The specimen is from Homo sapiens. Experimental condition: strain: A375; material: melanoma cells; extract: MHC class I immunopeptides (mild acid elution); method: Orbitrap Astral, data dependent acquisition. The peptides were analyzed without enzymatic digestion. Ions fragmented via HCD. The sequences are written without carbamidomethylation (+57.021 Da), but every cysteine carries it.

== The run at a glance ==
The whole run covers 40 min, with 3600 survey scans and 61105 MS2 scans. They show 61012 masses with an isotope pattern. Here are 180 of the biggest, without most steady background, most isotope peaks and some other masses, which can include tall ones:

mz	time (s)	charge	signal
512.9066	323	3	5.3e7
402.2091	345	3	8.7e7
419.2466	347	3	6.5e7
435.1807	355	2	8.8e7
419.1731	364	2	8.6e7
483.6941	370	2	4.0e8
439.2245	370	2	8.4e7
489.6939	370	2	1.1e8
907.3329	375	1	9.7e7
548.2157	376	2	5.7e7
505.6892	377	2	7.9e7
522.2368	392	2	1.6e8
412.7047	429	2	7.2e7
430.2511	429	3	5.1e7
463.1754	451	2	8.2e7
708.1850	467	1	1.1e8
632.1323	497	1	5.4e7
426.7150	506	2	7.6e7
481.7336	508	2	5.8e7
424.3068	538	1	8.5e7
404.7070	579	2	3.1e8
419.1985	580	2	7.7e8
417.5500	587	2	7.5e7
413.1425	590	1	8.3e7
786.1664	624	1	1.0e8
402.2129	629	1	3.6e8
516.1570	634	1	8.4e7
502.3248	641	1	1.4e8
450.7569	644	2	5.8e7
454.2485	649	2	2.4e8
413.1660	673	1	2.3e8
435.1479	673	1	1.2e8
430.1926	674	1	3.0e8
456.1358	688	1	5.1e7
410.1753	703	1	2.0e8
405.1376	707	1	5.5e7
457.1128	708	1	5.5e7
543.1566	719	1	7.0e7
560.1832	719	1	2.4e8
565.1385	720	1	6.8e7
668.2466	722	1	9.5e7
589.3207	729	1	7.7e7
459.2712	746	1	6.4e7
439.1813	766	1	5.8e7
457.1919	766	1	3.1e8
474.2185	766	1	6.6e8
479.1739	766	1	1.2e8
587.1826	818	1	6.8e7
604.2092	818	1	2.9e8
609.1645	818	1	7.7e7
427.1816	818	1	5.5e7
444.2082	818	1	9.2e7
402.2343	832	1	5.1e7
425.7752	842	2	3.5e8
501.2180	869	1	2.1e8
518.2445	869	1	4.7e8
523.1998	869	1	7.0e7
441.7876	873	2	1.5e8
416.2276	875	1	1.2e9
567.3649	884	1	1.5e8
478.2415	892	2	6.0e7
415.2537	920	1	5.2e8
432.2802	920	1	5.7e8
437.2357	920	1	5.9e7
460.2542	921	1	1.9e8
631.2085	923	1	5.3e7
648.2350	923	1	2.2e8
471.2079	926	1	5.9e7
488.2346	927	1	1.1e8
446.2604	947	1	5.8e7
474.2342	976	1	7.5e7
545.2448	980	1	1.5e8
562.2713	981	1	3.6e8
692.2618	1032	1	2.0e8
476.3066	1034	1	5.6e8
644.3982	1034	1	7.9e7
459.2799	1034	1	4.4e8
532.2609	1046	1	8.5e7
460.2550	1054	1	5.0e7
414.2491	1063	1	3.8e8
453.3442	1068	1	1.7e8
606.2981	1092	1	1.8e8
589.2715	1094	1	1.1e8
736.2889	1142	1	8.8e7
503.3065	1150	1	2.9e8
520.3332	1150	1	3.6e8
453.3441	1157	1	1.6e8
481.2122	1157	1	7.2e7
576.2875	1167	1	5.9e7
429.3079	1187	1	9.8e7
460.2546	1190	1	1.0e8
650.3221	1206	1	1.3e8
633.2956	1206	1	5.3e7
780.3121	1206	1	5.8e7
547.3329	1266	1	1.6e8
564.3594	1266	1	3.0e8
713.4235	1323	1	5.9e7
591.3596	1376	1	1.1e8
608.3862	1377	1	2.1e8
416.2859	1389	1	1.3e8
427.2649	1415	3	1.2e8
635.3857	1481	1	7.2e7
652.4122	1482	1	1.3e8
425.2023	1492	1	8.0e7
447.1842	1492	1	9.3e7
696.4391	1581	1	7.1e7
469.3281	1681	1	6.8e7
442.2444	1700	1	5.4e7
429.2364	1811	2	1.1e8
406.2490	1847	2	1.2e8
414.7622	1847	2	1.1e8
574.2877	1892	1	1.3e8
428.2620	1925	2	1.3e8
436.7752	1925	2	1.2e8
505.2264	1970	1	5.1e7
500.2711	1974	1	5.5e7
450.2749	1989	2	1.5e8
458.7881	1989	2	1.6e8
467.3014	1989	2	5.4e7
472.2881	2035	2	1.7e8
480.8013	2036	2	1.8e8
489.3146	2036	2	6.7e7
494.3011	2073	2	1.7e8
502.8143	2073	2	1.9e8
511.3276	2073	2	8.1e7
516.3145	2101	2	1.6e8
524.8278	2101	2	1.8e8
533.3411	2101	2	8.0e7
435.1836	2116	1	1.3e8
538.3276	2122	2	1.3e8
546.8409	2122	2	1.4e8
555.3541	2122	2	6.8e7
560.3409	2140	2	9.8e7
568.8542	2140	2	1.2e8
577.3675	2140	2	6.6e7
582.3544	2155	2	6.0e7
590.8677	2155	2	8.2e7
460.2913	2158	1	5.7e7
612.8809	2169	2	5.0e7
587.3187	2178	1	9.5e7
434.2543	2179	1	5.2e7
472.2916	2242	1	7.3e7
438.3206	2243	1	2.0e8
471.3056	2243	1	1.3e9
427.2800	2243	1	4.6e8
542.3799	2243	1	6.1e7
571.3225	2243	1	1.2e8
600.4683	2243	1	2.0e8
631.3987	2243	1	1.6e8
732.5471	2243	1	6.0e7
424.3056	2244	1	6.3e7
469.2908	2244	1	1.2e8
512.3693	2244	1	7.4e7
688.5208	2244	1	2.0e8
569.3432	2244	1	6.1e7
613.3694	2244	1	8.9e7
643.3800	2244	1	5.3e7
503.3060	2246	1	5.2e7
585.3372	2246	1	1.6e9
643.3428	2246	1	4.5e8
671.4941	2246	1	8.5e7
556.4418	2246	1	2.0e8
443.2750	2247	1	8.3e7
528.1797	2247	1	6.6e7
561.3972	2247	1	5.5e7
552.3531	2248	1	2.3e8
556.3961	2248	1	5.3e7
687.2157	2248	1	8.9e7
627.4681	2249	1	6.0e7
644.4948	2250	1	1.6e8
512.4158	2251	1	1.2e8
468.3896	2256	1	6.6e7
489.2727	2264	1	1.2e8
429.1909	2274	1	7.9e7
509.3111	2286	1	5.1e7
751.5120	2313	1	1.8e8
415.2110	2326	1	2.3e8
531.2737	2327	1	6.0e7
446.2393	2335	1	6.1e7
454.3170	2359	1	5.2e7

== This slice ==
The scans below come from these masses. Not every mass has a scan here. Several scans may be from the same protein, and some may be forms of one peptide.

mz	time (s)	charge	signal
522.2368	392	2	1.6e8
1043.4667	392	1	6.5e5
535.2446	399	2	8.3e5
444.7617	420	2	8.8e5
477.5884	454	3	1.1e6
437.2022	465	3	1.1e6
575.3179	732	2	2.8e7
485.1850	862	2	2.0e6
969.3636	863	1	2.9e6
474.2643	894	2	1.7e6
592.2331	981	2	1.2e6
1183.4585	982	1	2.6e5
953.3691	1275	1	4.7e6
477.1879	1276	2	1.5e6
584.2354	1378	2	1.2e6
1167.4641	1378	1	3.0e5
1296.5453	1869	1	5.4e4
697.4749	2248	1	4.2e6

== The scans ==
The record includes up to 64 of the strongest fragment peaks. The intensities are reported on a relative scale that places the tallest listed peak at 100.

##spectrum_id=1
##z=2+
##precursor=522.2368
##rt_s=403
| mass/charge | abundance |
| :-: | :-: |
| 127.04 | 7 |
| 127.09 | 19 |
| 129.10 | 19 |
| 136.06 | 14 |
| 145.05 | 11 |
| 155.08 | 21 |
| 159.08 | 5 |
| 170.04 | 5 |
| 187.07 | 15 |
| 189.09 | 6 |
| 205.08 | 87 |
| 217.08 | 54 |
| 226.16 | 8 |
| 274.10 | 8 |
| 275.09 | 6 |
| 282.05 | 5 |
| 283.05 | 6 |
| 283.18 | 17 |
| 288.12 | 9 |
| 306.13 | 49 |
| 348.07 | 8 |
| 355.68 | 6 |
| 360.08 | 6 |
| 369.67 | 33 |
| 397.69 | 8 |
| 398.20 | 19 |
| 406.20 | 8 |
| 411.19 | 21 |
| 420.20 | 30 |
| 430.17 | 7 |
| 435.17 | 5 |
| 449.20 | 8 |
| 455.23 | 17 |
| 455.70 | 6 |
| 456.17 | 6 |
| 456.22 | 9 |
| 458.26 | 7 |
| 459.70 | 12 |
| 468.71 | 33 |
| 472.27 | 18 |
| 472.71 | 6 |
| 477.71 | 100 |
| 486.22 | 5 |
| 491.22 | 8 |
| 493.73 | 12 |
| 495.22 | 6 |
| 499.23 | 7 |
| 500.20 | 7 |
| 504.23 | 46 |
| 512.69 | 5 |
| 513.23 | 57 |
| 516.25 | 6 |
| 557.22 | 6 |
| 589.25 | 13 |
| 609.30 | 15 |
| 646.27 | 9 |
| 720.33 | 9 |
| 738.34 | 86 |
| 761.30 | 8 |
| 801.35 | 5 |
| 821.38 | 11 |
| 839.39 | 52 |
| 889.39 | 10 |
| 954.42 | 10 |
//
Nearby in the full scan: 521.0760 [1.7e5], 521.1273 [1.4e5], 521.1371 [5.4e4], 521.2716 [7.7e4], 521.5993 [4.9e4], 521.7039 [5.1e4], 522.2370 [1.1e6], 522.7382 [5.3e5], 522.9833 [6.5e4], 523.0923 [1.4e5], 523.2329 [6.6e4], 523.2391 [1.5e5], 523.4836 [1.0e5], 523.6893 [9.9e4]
Shortlist: {"GPKDGPGETDA": 0.99}
Protein: Glutaminase kidney isoform, mitochondrial (GLS, O94925)
Peak annotations:
mz,ion
205.08,y2
306.13,y3
435.17,y4
589.25,y6
646.27,y7
761.30,y8
889.39,y9
493.73,y10(2+)
155.08,b2
283.18,b3
398.20,b4
455.23,b5
609.30,b7
738.34,b8
369.67,b8(2+)
839.39,b9
420.20,b9(2+)
954.42,b10
477.71,b10(2+)
187.07,y2-18
288.12,y3-18
720.33,b8-18
821.38,b9-18
411.19,b9-18(2+)
468.71,b10-18(2+)
127.09,a2
513.23,precursor-18(2+)
189.09,int. TD-28
217.08,int. TD
226.16,int. PK
500.20,int. PGETD
456.22,b5 M+1

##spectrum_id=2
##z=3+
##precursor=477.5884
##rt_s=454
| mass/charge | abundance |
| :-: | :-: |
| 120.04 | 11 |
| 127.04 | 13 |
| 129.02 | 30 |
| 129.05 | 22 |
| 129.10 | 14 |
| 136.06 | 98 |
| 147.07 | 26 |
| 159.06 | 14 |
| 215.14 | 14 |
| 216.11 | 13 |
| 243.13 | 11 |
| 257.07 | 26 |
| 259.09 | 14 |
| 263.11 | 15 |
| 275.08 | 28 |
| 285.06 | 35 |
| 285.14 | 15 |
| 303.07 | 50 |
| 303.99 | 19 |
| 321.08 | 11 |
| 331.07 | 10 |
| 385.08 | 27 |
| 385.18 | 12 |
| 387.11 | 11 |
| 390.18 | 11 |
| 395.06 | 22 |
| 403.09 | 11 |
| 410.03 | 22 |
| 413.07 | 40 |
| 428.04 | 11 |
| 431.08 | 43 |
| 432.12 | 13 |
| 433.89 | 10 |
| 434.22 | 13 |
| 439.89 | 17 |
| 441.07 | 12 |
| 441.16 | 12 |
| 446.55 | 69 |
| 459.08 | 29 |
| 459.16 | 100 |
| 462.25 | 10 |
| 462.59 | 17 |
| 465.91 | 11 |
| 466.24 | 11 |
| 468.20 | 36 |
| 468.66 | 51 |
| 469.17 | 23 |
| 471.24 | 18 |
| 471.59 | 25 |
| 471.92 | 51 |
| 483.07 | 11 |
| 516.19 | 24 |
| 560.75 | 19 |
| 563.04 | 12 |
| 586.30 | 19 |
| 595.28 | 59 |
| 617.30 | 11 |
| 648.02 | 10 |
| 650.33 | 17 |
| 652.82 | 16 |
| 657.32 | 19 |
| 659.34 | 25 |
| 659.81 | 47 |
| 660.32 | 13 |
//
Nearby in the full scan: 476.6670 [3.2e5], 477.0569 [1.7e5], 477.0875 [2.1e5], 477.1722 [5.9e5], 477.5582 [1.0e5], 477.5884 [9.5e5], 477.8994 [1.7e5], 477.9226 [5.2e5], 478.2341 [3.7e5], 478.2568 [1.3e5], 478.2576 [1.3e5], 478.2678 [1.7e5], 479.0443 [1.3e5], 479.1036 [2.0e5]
Shortlist: {"LREEEEEKKQL": 0.70}
Protein: Small ribosomal subunit protein mS25 (MRPS25, P82663), if the peptide is right
Peak annotations:
mz,ion
659.34,y10(2+)
439.89,y10(3+)
657.32,b5
586.30,b9(2+)
650.33,b10(2+)
243.13,y2-17
385.18,b6-17(2+)
471.59,precursor-18(3+)
471.92,precursor-17(3+)

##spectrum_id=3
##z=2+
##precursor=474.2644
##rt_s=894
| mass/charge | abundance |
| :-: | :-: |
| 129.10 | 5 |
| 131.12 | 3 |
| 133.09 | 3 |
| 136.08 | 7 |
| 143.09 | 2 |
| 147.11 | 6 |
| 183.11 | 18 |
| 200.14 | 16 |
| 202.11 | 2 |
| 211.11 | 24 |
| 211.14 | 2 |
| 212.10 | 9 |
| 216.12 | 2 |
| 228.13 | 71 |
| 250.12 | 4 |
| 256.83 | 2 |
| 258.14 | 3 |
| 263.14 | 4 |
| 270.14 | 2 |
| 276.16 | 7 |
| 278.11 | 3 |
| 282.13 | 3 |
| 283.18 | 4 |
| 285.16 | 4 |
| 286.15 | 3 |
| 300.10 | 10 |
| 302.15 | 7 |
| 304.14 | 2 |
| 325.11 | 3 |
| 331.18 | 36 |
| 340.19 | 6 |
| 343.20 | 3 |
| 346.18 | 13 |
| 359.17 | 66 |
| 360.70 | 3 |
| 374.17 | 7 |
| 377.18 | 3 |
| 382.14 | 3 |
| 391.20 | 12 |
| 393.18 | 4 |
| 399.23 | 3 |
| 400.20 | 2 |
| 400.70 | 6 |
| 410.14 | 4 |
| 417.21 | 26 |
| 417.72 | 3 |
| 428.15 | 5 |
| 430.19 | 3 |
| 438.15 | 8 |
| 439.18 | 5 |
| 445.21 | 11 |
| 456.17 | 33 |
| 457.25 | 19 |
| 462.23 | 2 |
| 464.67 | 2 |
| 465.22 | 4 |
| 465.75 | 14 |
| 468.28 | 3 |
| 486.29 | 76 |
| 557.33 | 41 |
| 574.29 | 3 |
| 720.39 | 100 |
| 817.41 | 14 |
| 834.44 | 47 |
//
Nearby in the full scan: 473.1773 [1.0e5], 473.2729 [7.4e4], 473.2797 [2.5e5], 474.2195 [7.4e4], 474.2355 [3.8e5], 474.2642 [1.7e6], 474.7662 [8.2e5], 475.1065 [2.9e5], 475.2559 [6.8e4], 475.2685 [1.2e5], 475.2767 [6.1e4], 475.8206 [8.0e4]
Shortlist: {"LNYAPLEK": 0.99}
Protein: DNA-directed RNA polymerases I, II, and III subunit RPABC5 (POLR2L, P62875)
Peak annotations:
mz,ion
147.11,y1
276.16,y2
486.29,y4
557.33,y5
720.39,y6
360.70,y6(2+)
834.44,y7
417.72,y7(2+)
228.13,b2
391.20,b3
462.23,b4
129.10,y1-18
258.14,y2-18
468.28,y4-18
817.41,y7-17
211.11,b2-17
374.17,b3-17
445.21,b4-17
200.14,a2
465.75,precursor-17(2+)
211.14,int. PL
250.12,int. NY-28
278.11,int. NY
340.19,int. PLE
136.08,imm Y

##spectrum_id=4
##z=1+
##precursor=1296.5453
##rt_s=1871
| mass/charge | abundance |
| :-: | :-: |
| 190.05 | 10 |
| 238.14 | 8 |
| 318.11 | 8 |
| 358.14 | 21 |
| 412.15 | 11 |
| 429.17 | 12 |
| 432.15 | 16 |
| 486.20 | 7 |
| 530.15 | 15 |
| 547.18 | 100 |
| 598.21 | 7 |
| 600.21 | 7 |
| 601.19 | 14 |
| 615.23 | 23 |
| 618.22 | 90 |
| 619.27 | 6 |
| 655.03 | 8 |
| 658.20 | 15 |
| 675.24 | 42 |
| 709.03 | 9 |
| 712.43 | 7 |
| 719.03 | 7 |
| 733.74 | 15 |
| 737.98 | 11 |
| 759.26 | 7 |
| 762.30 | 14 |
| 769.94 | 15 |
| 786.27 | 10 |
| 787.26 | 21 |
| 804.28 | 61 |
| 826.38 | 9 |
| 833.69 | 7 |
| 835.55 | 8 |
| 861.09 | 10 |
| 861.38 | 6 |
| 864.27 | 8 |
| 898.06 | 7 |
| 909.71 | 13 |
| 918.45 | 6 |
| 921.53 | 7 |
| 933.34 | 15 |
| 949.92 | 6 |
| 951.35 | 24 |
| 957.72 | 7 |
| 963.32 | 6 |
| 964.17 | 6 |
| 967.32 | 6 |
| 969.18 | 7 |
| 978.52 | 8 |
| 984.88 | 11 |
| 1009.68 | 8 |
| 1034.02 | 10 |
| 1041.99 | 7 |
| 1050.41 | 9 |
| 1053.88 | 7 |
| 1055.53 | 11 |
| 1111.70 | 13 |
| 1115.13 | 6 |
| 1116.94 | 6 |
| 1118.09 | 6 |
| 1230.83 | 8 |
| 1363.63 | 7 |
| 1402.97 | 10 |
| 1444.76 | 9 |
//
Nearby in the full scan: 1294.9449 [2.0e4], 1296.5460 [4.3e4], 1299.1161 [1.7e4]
Shortlist: {"[Acetyl]-M[Oxidation]QNDAGEFVDL": 0.99}
Protein: Small ribosomal subunit protein eS21 (RPS21, P63220)
Peak annotations:
mz,ion
190.05,b1
318.11,b2
432.15,b3
547.18,b4
618.22,b5
675.24,b6
804.28,b7
951.35,b8
1050.41,b9
600.21,b5-18
601.19,b5-17
786.27,b7-18
787.26,b7-17
933.34,b8-18
358.14,int. QND
429.17,int. QNDA

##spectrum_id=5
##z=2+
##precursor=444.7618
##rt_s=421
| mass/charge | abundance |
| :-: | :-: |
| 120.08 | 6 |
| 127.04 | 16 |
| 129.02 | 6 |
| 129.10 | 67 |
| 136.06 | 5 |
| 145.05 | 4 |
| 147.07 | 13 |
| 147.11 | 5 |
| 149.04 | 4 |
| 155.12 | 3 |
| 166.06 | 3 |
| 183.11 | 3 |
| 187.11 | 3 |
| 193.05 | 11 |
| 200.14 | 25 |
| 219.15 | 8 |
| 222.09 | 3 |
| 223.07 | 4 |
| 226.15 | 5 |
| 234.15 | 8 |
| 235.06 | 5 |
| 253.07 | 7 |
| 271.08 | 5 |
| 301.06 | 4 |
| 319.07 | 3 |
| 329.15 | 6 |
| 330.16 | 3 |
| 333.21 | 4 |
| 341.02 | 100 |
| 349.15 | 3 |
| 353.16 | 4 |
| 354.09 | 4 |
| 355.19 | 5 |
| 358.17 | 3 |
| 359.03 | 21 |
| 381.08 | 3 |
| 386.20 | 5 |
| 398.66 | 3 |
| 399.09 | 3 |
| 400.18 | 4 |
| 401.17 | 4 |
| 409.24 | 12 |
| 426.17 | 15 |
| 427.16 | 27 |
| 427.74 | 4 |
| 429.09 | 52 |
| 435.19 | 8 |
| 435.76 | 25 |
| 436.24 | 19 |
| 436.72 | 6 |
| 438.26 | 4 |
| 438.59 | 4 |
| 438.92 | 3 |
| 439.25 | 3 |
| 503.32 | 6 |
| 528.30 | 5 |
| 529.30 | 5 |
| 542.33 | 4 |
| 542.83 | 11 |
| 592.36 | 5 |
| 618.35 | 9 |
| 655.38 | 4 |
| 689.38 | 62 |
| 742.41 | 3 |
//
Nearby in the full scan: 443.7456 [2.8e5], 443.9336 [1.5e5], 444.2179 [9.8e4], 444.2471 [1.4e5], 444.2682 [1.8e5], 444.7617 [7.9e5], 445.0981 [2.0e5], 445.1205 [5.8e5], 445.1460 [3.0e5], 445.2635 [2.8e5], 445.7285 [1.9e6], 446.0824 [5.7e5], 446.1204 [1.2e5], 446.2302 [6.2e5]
Shortlist: {"AKADGIVSK": 0.99}
Protein: Small ribosomal subunit protein eS21 (RPS21, P63220)
Peak annotations:
mz,ion
147.11,y1
234.15,y2
333.21,y3
503.32,y5
618.35,y6
689.38,y7
409.24,y8(2+)
200.14,b2
386.20,b4
655.38,b7
742.41,b8
129.10,y1-18
183.11,b2-17
435.76,precursor-18(2+)
436.24,precursor-17(2+)

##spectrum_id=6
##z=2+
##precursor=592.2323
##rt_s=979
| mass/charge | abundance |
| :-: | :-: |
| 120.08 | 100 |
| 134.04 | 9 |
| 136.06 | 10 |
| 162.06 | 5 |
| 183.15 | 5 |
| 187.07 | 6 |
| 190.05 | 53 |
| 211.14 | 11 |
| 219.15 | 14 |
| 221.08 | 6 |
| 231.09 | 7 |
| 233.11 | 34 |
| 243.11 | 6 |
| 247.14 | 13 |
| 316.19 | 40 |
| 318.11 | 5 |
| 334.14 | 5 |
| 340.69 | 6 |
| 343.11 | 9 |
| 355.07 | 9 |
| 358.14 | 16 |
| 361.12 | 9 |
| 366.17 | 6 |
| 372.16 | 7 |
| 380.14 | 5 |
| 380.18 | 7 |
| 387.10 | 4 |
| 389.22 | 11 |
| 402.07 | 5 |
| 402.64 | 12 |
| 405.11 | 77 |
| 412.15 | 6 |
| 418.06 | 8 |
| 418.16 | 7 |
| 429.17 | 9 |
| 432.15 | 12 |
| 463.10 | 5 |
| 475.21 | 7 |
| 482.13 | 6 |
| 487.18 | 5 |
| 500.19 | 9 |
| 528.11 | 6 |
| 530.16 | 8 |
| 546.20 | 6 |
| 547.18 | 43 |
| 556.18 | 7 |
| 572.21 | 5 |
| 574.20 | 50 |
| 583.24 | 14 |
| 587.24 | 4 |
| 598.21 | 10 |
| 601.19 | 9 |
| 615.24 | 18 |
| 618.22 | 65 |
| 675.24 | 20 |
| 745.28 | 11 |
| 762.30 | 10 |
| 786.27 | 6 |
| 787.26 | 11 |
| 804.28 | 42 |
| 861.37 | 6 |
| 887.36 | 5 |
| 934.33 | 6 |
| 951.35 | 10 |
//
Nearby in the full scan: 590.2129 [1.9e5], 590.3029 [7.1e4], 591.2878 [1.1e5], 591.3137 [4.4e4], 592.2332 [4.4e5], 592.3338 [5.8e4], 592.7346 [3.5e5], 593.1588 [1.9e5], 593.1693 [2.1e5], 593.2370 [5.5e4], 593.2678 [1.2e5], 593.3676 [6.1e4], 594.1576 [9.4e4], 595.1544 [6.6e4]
Compared with scan 4, the neutral mass is about 113.09 Da lighter. Recurring here: scan 4's b1, b2, b3, b4, b5, b6, b7 and b8.
Shortlist: {"[Acetyl]-M[Oxidation]QNDAGEFVD": 0.99}
Protein: Small ribosomal subunit protein eS21 (RPS21, P63220)
Peak annotations:
mz,ion
134.04,y1
233.11,y2
380.18,y3
190.05,b1
318.11,b2
432.15,b3
547.18,b4
618.22,b5
675.24,b6
804.28,b7
951.35,b8
530.16,b4-17
601.19,b5-17
786.27,b7-18
787.26,b7-17
887.36,b8-64
934.33,b8-17
162.06,a1
187.07,int. DA
219.15,int. FV-28
243.11,int. QN
247.14,int. FV
334.14,int. GEF
358.14,int. QND
429.17,int. QNDA
120.08,imm F

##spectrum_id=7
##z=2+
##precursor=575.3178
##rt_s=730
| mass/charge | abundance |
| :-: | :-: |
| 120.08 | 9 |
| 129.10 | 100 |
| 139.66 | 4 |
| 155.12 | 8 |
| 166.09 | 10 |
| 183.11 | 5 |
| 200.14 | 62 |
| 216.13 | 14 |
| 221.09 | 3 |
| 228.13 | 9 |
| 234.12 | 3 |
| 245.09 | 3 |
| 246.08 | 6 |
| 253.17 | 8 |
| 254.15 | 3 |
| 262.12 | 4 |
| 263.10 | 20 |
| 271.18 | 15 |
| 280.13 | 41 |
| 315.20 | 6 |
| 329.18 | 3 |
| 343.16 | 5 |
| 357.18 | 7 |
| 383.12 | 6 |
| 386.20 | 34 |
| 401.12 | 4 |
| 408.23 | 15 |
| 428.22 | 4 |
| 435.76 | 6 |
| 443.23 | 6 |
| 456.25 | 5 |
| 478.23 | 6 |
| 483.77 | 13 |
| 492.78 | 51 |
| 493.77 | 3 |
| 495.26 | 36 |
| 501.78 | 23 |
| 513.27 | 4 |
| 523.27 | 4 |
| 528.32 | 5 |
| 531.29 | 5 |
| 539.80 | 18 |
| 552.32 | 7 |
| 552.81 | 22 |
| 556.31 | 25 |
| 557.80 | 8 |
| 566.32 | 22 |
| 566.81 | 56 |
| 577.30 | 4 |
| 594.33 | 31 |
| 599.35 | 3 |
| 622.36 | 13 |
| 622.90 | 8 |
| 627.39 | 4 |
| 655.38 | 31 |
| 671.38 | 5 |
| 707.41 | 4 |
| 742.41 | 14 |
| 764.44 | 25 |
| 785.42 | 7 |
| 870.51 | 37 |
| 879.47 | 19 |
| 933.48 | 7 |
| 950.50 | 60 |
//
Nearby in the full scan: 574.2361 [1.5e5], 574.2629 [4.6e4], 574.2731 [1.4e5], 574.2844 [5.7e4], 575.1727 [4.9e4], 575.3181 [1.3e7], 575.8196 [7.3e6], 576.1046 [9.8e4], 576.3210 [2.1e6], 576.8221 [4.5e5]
Compared with scan 5, this peptide measures about 261.11 Da heavier. Shared peaks include that scan's b2, b4, b7 and b8. Shifted by that mass: scan 5's y1 to 408.23 (y3 here), y2 to 495.26 (y4 here), y3 to 594.33 (y5 here), y5 to 764.44 (y7 here), y6 to 879.47 (y8 here).
Shortlist: {"AKADGIVSKNF": 0.99}
Protein: Small ribosomal subunit protein eS21 (RPS21, P63220)
Peak annotations:
mz,ion
166.09,y1
280.13,y2
408.23,y3
495.26,y4
594.33,y5
707.41,y6
764.44,y7
879.47,y8
950.50,y9
539.80,y10(2+)
200.14,b2
271.18,b3
386.20,b4
443.23,b5
556.31,b6
655.38,b7
742.41,b8
870.51,b9
435.76,b9(2+)
492.78,b10(2+)
262.12,y2-18
263.10,y2-17
478.23,y4-17
577.30,y5-17
933.48,y9-17
531.29,y10-17(2+)
183.11,b2-17
253.17,b3-18
254.15,b3-17
483.77,b10-18(2+)
528.32,a6
627.39,a7
566.32,precursor-18(2+)
566.81,precursor-17(2+)
216.13,int. SK
315.20,int. VSK
357.18,int. ADGI
120.08,imm F

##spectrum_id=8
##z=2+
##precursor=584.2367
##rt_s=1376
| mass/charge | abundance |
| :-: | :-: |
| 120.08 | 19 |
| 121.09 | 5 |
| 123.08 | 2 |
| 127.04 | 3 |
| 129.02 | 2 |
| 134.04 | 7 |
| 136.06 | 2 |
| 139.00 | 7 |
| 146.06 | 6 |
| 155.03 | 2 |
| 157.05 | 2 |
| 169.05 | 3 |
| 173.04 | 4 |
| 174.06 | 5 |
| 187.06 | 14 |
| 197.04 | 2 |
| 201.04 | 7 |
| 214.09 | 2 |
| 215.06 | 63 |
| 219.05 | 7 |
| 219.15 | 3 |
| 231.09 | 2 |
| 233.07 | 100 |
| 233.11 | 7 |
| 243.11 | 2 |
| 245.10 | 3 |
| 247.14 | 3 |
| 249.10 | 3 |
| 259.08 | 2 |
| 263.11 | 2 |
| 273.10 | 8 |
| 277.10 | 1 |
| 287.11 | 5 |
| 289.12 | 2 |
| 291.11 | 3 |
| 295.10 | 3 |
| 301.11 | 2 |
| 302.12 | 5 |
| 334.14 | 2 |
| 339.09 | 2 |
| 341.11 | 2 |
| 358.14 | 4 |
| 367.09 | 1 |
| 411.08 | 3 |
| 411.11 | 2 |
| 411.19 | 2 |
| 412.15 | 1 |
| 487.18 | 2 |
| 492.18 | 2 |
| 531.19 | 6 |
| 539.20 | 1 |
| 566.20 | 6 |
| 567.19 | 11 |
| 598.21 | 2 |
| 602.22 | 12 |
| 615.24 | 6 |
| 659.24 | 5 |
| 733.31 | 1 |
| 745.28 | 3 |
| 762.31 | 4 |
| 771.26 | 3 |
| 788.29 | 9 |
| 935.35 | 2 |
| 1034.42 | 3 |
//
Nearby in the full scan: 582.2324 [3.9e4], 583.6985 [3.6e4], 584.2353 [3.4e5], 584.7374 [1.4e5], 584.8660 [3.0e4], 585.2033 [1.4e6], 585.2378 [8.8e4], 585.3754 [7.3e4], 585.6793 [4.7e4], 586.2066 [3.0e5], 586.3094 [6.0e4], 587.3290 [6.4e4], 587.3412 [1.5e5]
Compared with scan 6, the neutral mass is about 15.99 Da lighter. Shared peaks include scan 6's y1 and y2. Shifted by that mass: scan 6's b1 to 174.06, b2 to 302.12, b4 to 531.19, b5 to 602.22, b6 to 659.24.
Shortlist: {"[Acetyl]-MQNDAGEFVD": 0.99}
Protein: Small ribosomal subunit protein eS21 (RPS21, P63220)
Peak annotations:
mz,ion
134.04,y1
233.11,y2
174.06,b1
302.12,b2
531.19,b4
602.22,b5
659.24,b6
788.29,b7
935.35,b8
1034.42,b9
771.26,b7-17
146.06,a1
334.14,int. GEF
358.14,int. QND
120.08,imm F
121.09,imm F M+1

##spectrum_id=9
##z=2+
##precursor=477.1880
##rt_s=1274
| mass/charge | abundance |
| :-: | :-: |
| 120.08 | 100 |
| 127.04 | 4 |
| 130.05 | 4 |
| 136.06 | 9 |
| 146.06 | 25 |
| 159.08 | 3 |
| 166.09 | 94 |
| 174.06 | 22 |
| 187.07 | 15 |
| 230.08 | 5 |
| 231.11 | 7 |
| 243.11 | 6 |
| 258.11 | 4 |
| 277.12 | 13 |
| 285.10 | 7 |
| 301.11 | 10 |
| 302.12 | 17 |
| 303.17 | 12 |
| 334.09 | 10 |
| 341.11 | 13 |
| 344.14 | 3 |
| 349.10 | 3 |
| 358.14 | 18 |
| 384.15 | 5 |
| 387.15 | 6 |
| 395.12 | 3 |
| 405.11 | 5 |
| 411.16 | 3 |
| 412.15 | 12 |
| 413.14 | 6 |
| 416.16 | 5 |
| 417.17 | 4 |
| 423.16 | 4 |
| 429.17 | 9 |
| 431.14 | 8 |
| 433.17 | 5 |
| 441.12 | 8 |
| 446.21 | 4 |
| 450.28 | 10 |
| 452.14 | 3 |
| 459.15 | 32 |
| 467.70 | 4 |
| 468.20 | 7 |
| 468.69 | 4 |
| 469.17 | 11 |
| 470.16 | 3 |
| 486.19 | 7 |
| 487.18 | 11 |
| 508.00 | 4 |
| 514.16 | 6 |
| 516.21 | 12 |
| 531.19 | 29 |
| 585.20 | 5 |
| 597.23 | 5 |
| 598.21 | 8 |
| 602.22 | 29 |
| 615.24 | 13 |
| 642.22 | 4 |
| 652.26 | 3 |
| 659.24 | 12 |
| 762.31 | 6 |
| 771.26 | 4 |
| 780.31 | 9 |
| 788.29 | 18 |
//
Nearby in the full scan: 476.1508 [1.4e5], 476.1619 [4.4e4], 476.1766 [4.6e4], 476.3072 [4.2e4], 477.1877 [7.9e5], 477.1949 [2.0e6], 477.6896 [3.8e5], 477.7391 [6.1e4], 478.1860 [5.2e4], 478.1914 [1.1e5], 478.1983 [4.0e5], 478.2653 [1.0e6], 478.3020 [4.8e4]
Relative to scan 8, the neutral mass is about 214.10 Da lighter. The peaks in common include scan 8's b1, b2, b4, b5, b6 and b7.
Shortlist: {"[Acetyl]-MQNDAGEF": 0.99}
Protein: Small ribosomal subunit protein eS21 (RPS21, P63220)
Peak annotations:
mz,ion
166.09,y1
652.26,y6
780.31,y7
174.06,b1
302.12,b2
416.16,b3
531.19,b4
602.22,b5
659.24,b6
788.29,b7
277.12,y2-18
762.31,y7-18
514.16,b4-17
585.20,b5-17
642.22,b6-17
771.26,b7-17
146.06,a1
159.08,int. DA-28
187.07,int. DA
230.08,int. ND
243.11,int. QN
258.11,int. AGE
301.11,int. NDA
358.14,int. QND
429.17,int. QNDA
120.08,imm F

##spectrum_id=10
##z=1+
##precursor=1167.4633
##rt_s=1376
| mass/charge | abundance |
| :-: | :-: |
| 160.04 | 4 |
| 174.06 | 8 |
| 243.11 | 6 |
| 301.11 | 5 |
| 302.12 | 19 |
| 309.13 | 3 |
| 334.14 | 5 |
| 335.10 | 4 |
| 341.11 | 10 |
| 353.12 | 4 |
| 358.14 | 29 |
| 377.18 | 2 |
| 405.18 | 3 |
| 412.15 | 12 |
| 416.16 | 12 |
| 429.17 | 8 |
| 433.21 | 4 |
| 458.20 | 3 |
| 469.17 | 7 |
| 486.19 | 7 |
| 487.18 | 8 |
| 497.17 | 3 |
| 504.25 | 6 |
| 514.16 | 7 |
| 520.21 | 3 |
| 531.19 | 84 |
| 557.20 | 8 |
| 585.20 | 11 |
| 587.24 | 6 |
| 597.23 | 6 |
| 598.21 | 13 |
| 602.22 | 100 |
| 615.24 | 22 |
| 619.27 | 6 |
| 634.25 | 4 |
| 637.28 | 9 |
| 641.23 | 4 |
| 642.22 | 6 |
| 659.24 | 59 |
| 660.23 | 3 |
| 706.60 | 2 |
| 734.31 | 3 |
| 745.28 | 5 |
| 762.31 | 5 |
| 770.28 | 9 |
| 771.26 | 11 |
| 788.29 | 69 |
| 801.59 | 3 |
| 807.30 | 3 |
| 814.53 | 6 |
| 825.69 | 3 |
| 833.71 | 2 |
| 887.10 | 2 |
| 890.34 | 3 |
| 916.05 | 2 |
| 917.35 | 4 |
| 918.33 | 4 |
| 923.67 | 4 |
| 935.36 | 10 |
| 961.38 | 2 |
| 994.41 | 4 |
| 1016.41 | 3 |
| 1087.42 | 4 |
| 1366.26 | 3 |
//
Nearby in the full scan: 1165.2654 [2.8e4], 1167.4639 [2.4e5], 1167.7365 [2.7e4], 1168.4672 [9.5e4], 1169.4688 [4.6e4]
Same neutral mass as scan 8, in a different charge state and at about the same time. Shared peaks include that scan's b1, b2, b4, b5, b6, b7 and b8.
Shortlist: {"[Acetyl]-MQNDAGEFVD": 0.99}
Protein: Small ribosomal subunit protein eS21 (RPS21, P63220)
Peak annotations:
mz,ion
637.28,y6
994.41,y9
174.06,b1
302.12,b2
416.16,b3
531.19,b4
602.22,b5
659.24,b6
788.29,b7
935.36,b8
619.27,y6-18
585.20,b5-17
641.23,b6-18
642.22,b6-17
770.28,b7-18
771.26,b7-17
917.35,b8-18
918.33,b8-17
1016.41,b9-18
243.11,int. QN
301.11,int. NDA
334.14,int. GEF
358.14,int. QND
405.18,int. AGEF
429.17,int. QNDA
433.21,int. GEFV

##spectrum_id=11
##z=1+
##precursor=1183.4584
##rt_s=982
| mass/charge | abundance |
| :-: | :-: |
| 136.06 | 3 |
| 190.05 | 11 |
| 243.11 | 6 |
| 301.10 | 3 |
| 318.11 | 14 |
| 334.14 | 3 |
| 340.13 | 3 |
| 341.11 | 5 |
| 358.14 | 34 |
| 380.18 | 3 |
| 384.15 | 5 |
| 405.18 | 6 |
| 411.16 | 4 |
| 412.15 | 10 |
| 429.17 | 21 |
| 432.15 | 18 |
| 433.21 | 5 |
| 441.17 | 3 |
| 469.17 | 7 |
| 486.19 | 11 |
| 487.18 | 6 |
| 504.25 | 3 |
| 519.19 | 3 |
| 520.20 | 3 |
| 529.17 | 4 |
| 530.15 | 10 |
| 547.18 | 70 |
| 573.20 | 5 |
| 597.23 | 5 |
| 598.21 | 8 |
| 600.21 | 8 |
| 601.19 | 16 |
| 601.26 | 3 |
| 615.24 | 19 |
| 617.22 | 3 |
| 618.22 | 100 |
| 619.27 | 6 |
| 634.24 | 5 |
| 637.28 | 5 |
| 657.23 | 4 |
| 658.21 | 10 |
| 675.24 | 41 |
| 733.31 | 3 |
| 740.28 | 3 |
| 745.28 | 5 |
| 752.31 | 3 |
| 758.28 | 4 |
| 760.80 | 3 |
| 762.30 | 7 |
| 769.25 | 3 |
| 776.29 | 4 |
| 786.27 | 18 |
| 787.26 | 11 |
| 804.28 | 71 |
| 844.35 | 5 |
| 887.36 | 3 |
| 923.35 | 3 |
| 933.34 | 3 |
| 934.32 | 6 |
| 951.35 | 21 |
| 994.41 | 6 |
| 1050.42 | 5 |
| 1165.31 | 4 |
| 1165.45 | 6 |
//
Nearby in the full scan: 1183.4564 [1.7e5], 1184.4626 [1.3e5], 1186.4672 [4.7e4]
The same neutral mass as scan 6, in a different charge state and at about the same time. The peaks in common include scan 6's b2, b3, b4, b5, b6, b7, b8 and y3.
Shortlist: {"[Acetyl]-M[Oxidation]QNDAGEFVD": 0.99}
Protein: Small ribosomal subunit protein eS21 (RPS21, P63220)
Peak annotations:
mz,ion
380.18,y3
637.28,y6
752.31,y7
994.41,y9
190.05,b1
318.11,b2
432.15,b3
547.18,b4
618.22,b5
675.24,b6
804.28,b7
951.35,b8
1050.42,b9
619.27,y6-18
600.21,b5-18
601.19,b5-17
657.23,b6-18
658.21,b6-17
740.28,b7-64
786.27,b7-18
787.26,b7-17
887.36,b8-64
933.34,b8-18
934.32,b8-17
519.19,a4
776.29,a7
923.35,a8
1165.45,precursor-18
243.11,int. QN
334.14,int. GEF
358.14,int. QND
405.18,int. AGEF
429.17,int. QNDA
433.21,int. GEFV

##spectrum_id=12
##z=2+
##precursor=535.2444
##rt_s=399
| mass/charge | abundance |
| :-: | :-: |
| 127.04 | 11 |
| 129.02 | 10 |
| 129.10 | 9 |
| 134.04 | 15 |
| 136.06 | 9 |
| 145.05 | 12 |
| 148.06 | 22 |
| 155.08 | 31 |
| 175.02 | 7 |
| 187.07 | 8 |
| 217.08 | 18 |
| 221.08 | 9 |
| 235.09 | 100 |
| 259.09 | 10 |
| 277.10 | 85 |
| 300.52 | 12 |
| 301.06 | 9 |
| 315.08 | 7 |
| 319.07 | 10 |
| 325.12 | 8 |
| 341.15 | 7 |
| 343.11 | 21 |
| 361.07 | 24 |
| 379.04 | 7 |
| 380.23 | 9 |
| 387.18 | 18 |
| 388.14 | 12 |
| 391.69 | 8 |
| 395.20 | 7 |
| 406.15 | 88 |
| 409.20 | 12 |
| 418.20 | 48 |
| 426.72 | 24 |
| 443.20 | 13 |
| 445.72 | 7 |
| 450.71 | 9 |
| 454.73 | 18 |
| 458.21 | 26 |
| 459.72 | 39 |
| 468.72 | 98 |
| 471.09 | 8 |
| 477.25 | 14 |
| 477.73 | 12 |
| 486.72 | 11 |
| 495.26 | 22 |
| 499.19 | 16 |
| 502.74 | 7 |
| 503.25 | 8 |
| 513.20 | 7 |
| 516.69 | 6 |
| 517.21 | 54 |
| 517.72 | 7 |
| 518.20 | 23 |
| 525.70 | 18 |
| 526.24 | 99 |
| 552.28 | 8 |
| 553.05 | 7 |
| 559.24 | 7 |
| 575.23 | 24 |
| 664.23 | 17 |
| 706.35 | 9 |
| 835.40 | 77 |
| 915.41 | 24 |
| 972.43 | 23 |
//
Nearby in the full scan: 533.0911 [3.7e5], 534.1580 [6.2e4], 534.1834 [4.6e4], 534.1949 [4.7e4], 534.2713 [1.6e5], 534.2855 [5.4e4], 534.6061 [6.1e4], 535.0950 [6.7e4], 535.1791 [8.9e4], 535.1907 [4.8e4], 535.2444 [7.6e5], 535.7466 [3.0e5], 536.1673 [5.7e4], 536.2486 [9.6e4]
Shortlist: {"PGPKDGPGETD": 0.99}
Protein: Glutaminase kidney isoform, mitochondrial (GLS, O94925)
Peak annotations:
mz,ion
134.04,y1
235.09,y2
575.23,y6
915.41,y9
458.21,y9(2+)
972.43,y10
486.72,y10(2+)
155.08,b2
380.23,b4
495.26,b5
552.28,b6
706.35,b8
835.40,b9
418.20,b9(2+)
468.72,b10(2+)
217.08,y2-18
477.25,b5-18
409.20,b9-18(2+)
459.72,b10-18(2+)
526.24,precursor-18(2+)
187.07,int. GE
341.15,int. GPGE

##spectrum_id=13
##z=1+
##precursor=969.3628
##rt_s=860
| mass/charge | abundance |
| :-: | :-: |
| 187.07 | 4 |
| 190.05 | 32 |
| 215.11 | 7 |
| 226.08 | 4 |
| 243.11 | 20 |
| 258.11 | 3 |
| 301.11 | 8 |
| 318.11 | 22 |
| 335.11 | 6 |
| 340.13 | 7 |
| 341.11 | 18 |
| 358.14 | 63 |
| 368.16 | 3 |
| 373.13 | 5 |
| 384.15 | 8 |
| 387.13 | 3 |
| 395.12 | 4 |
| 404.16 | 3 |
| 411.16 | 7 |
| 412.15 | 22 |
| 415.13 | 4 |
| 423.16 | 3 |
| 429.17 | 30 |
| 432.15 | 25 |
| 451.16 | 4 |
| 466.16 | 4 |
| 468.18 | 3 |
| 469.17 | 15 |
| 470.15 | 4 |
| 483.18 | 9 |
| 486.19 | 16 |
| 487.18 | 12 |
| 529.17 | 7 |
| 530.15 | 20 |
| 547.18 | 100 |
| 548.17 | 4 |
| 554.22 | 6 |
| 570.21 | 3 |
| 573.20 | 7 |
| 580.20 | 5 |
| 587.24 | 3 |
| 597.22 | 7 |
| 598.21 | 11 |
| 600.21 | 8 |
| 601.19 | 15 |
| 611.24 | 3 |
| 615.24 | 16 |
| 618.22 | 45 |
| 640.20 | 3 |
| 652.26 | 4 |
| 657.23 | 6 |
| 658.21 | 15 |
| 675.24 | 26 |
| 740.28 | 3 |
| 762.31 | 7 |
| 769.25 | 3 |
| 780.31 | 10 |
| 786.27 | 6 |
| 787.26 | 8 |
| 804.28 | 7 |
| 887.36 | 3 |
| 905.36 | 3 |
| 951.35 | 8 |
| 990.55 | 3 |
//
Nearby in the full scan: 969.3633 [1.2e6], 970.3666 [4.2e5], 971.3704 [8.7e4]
Relative to scan 9, this peptide measures about 15.99 Da heavier. The peaks in common include scan 9's y6 and y7. Moved by the same mass: scan 9's b1 to 190.05, b2 to 318.11, b3 to 432.15, b4 to 547.18, b5 to 618.22.
Shortlist: {"[Acetyl]-M[Oxidation]QNDAGEF": 0.99}
Protein: Small ribosomal subunit protein eS21 (RPS21, P63220)
Peak annotations:
mz,ion
652.26,y6
780.31,y7
190.05,b1
318.11,b2
432.15,b3
547.18,b4
618.22,b5
675.24,b6
804.28,b7
762.31,y7-18
368.16,b3-64
483.18,b4-64
529.17,b4-18
530.15,b4-17
554.22,b5-64
600.21,b5-18
601.19,b5-17
611.24,b6-64
657.23,b6-18
658.21,b6-17
740.28,b7-64
786.27,b7-18
787.26,b7-17
404.16,a3
905.36,precursor-64
951.35,precursor-18
187.07,int. DA
215.11,int. QN-28
243.11,int. QN
258.11,int. AGE
301.11,int. NDA
358.14,int. QND
373.13,int. DAGE
429.17,int. QNDA

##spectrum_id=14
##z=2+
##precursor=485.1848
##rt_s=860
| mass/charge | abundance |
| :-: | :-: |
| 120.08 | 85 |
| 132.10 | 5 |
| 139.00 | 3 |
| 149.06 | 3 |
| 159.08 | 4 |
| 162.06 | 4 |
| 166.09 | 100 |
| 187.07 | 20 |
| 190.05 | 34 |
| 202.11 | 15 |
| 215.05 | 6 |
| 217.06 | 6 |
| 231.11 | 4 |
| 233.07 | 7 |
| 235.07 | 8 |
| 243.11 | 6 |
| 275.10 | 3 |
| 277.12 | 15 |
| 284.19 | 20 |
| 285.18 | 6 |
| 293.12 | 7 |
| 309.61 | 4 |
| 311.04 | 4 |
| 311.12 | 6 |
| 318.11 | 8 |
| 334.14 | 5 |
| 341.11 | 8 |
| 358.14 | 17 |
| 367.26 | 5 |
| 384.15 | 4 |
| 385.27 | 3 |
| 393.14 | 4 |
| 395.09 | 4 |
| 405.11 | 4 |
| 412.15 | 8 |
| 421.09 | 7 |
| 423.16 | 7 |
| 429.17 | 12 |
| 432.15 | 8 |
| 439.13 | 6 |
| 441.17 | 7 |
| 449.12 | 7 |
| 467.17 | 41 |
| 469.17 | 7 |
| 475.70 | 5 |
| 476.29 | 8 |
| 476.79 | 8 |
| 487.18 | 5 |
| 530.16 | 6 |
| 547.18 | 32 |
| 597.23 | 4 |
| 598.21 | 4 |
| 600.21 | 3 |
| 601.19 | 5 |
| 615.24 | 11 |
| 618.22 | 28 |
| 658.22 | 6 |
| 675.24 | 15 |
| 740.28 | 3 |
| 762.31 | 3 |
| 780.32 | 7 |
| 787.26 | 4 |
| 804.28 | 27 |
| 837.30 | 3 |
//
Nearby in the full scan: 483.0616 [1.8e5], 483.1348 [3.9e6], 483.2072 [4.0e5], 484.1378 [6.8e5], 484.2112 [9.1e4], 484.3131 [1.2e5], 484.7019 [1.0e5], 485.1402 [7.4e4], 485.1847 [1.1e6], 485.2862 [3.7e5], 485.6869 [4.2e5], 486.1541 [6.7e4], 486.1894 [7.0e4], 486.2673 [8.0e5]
Same neutral mass as scan 13, at another charge and at about the same time. Shared peaks include scan 13's b1, b2, b3, b4, b5, b6, b7 and y7.
Shortlist: {"[Acetyl]-M[Oxidation]QNDAGEF": 0.99}
Protein: Small ribosomal subunit protein eS21 (RPS21, P63220)
Peak annotations:
mz,ion
166.09,y1
780.32,y7
190.05,b1
318.11,b2
432.15,b3
547.18,b4
618.22,b5
675.24,b6
804.28,b7
277.12,y2-18
334.14,y3-18
762.31,y7-18
530.16,b4-17
600.21,b5-18
601.19,b5-17
658.22,b6-17
740.28,b7-64
787.26,b7-17
162.06,a1
159.08,int. DA-28
187.07,int. DA
243.11,int. QN
358.14,int. QND
429.17,int. QNDA
120.08,imm F

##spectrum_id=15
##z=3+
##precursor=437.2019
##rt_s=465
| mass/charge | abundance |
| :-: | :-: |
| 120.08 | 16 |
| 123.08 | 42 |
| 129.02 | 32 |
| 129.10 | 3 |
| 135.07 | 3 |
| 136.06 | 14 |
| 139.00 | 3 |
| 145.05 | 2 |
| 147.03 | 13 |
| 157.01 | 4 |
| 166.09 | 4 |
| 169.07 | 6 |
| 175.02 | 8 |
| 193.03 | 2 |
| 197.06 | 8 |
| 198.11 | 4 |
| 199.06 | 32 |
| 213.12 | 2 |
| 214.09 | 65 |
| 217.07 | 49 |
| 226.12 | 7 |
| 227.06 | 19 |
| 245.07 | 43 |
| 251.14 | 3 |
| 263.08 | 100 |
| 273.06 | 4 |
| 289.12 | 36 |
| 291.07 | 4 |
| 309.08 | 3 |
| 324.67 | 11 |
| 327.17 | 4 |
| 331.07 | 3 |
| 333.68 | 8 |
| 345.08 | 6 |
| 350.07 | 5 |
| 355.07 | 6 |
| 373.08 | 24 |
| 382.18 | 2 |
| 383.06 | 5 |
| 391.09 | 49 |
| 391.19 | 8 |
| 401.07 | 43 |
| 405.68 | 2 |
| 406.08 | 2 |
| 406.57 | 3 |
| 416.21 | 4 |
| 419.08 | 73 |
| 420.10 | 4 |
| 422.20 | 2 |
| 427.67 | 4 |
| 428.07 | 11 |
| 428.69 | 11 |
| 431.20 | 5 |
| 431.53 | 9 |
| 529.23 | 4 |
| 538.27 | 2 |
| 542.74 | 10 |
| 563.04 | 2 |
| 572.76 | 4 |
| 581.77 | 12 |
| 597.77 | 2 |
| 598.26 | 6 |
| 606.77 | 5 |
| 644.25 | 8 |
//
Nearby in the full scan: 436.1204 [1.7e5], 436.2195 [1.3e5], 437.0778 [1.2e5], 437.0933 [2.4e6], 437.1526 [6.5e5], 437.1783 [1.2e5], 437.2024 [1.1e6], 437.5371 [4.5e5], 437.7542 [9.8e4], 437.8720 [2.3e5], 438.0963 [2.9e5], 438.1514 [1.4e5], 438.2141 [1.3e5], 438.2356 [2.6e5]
Shortlist: {"PQTSDDEKKDF": 0.90}
Protein: SRA stem-loop-interacting RNA-binding protein, mitochondrial (SLIRP, Q9GZT3)
Peak annotations:
mz,ion
166.09,y1
333.68,y5(2+)
391.19,y6(2+)
542.74,y9(2+)
606.77,y10(2+)
226.12,b2
327.17,b3
529.23,b5
644.25,b6
572.76,b10(2+)
324.67,y5-18(2+)
597.77,y10-18(2+)
598.26,y10-17(2+)
431.20,precursor-18(3+)
431.53,precursor-17(3+)
120.08,imm F

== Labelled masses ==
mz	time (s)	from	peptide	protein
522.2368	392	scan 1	GPKDGPGETDA	GLS
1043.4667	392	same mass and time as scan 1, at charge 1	GPKDGPGETDA	GLS
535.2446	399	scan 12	PGPKDGPGETD	GLS
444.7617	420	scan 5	AKADGIVSK	RPS21
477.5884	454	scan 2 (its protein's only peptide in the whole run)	LREEEEEKKQL (uncertain)	MRPS25, if the peptide is right (rests on one peptide)
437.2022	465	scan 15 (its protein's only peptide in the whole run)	PQTSDDEKKDF	SLIRP (rests on one peptide)
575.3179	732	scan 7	AKADGIVSKNF	RPS21
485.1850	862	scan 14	[Acetyl]-M[Oxidation]QNDAGEF	RPS21
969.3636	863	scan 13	[Acetyl]-M[Oxidation]QNDAGEF	RPS21
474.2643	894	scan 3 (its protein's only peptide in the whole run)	LNYAPLEK	POLR2L (rests on one peptide)
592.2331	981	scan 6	[Acetyl]-M[Oxidation]QNDAGEFVD	RPS21
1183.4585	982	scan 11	[Acetyl]-M[Oxidation]QNDAGEFVD	RPS21
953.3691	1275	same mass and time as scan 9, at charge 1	[Acetyl]-MQNDAGEF	RPS21
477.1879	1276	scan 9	[Acetyl]-MQNDAGEF	RPS21
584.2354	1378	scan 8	[Acetyl]-MQNDAGEFVD	RPS21
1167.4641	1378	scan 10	[Acetyl]-MQNDAGEFVD	RPS21
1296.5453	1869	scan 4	[Acetyl]-M[Oxidation]QNDAGEFVDL	RPS21
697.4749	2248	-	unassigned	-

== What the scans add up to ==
- Scans 1 and 12: 2 peptides of Glutaminase kidney isoform, mitochondrial (GLS, O94925). These scans cover residues 103-114 of its 669 residues.
- Scans 4, 5, 6, 7, 8, 9, 10, 11, 13 and 14: 5 peptides of Small ribosomal subunit protein eS21 (RPS21, P63220). These scans cover residues 1-11 and 73-83 of its 83 residues.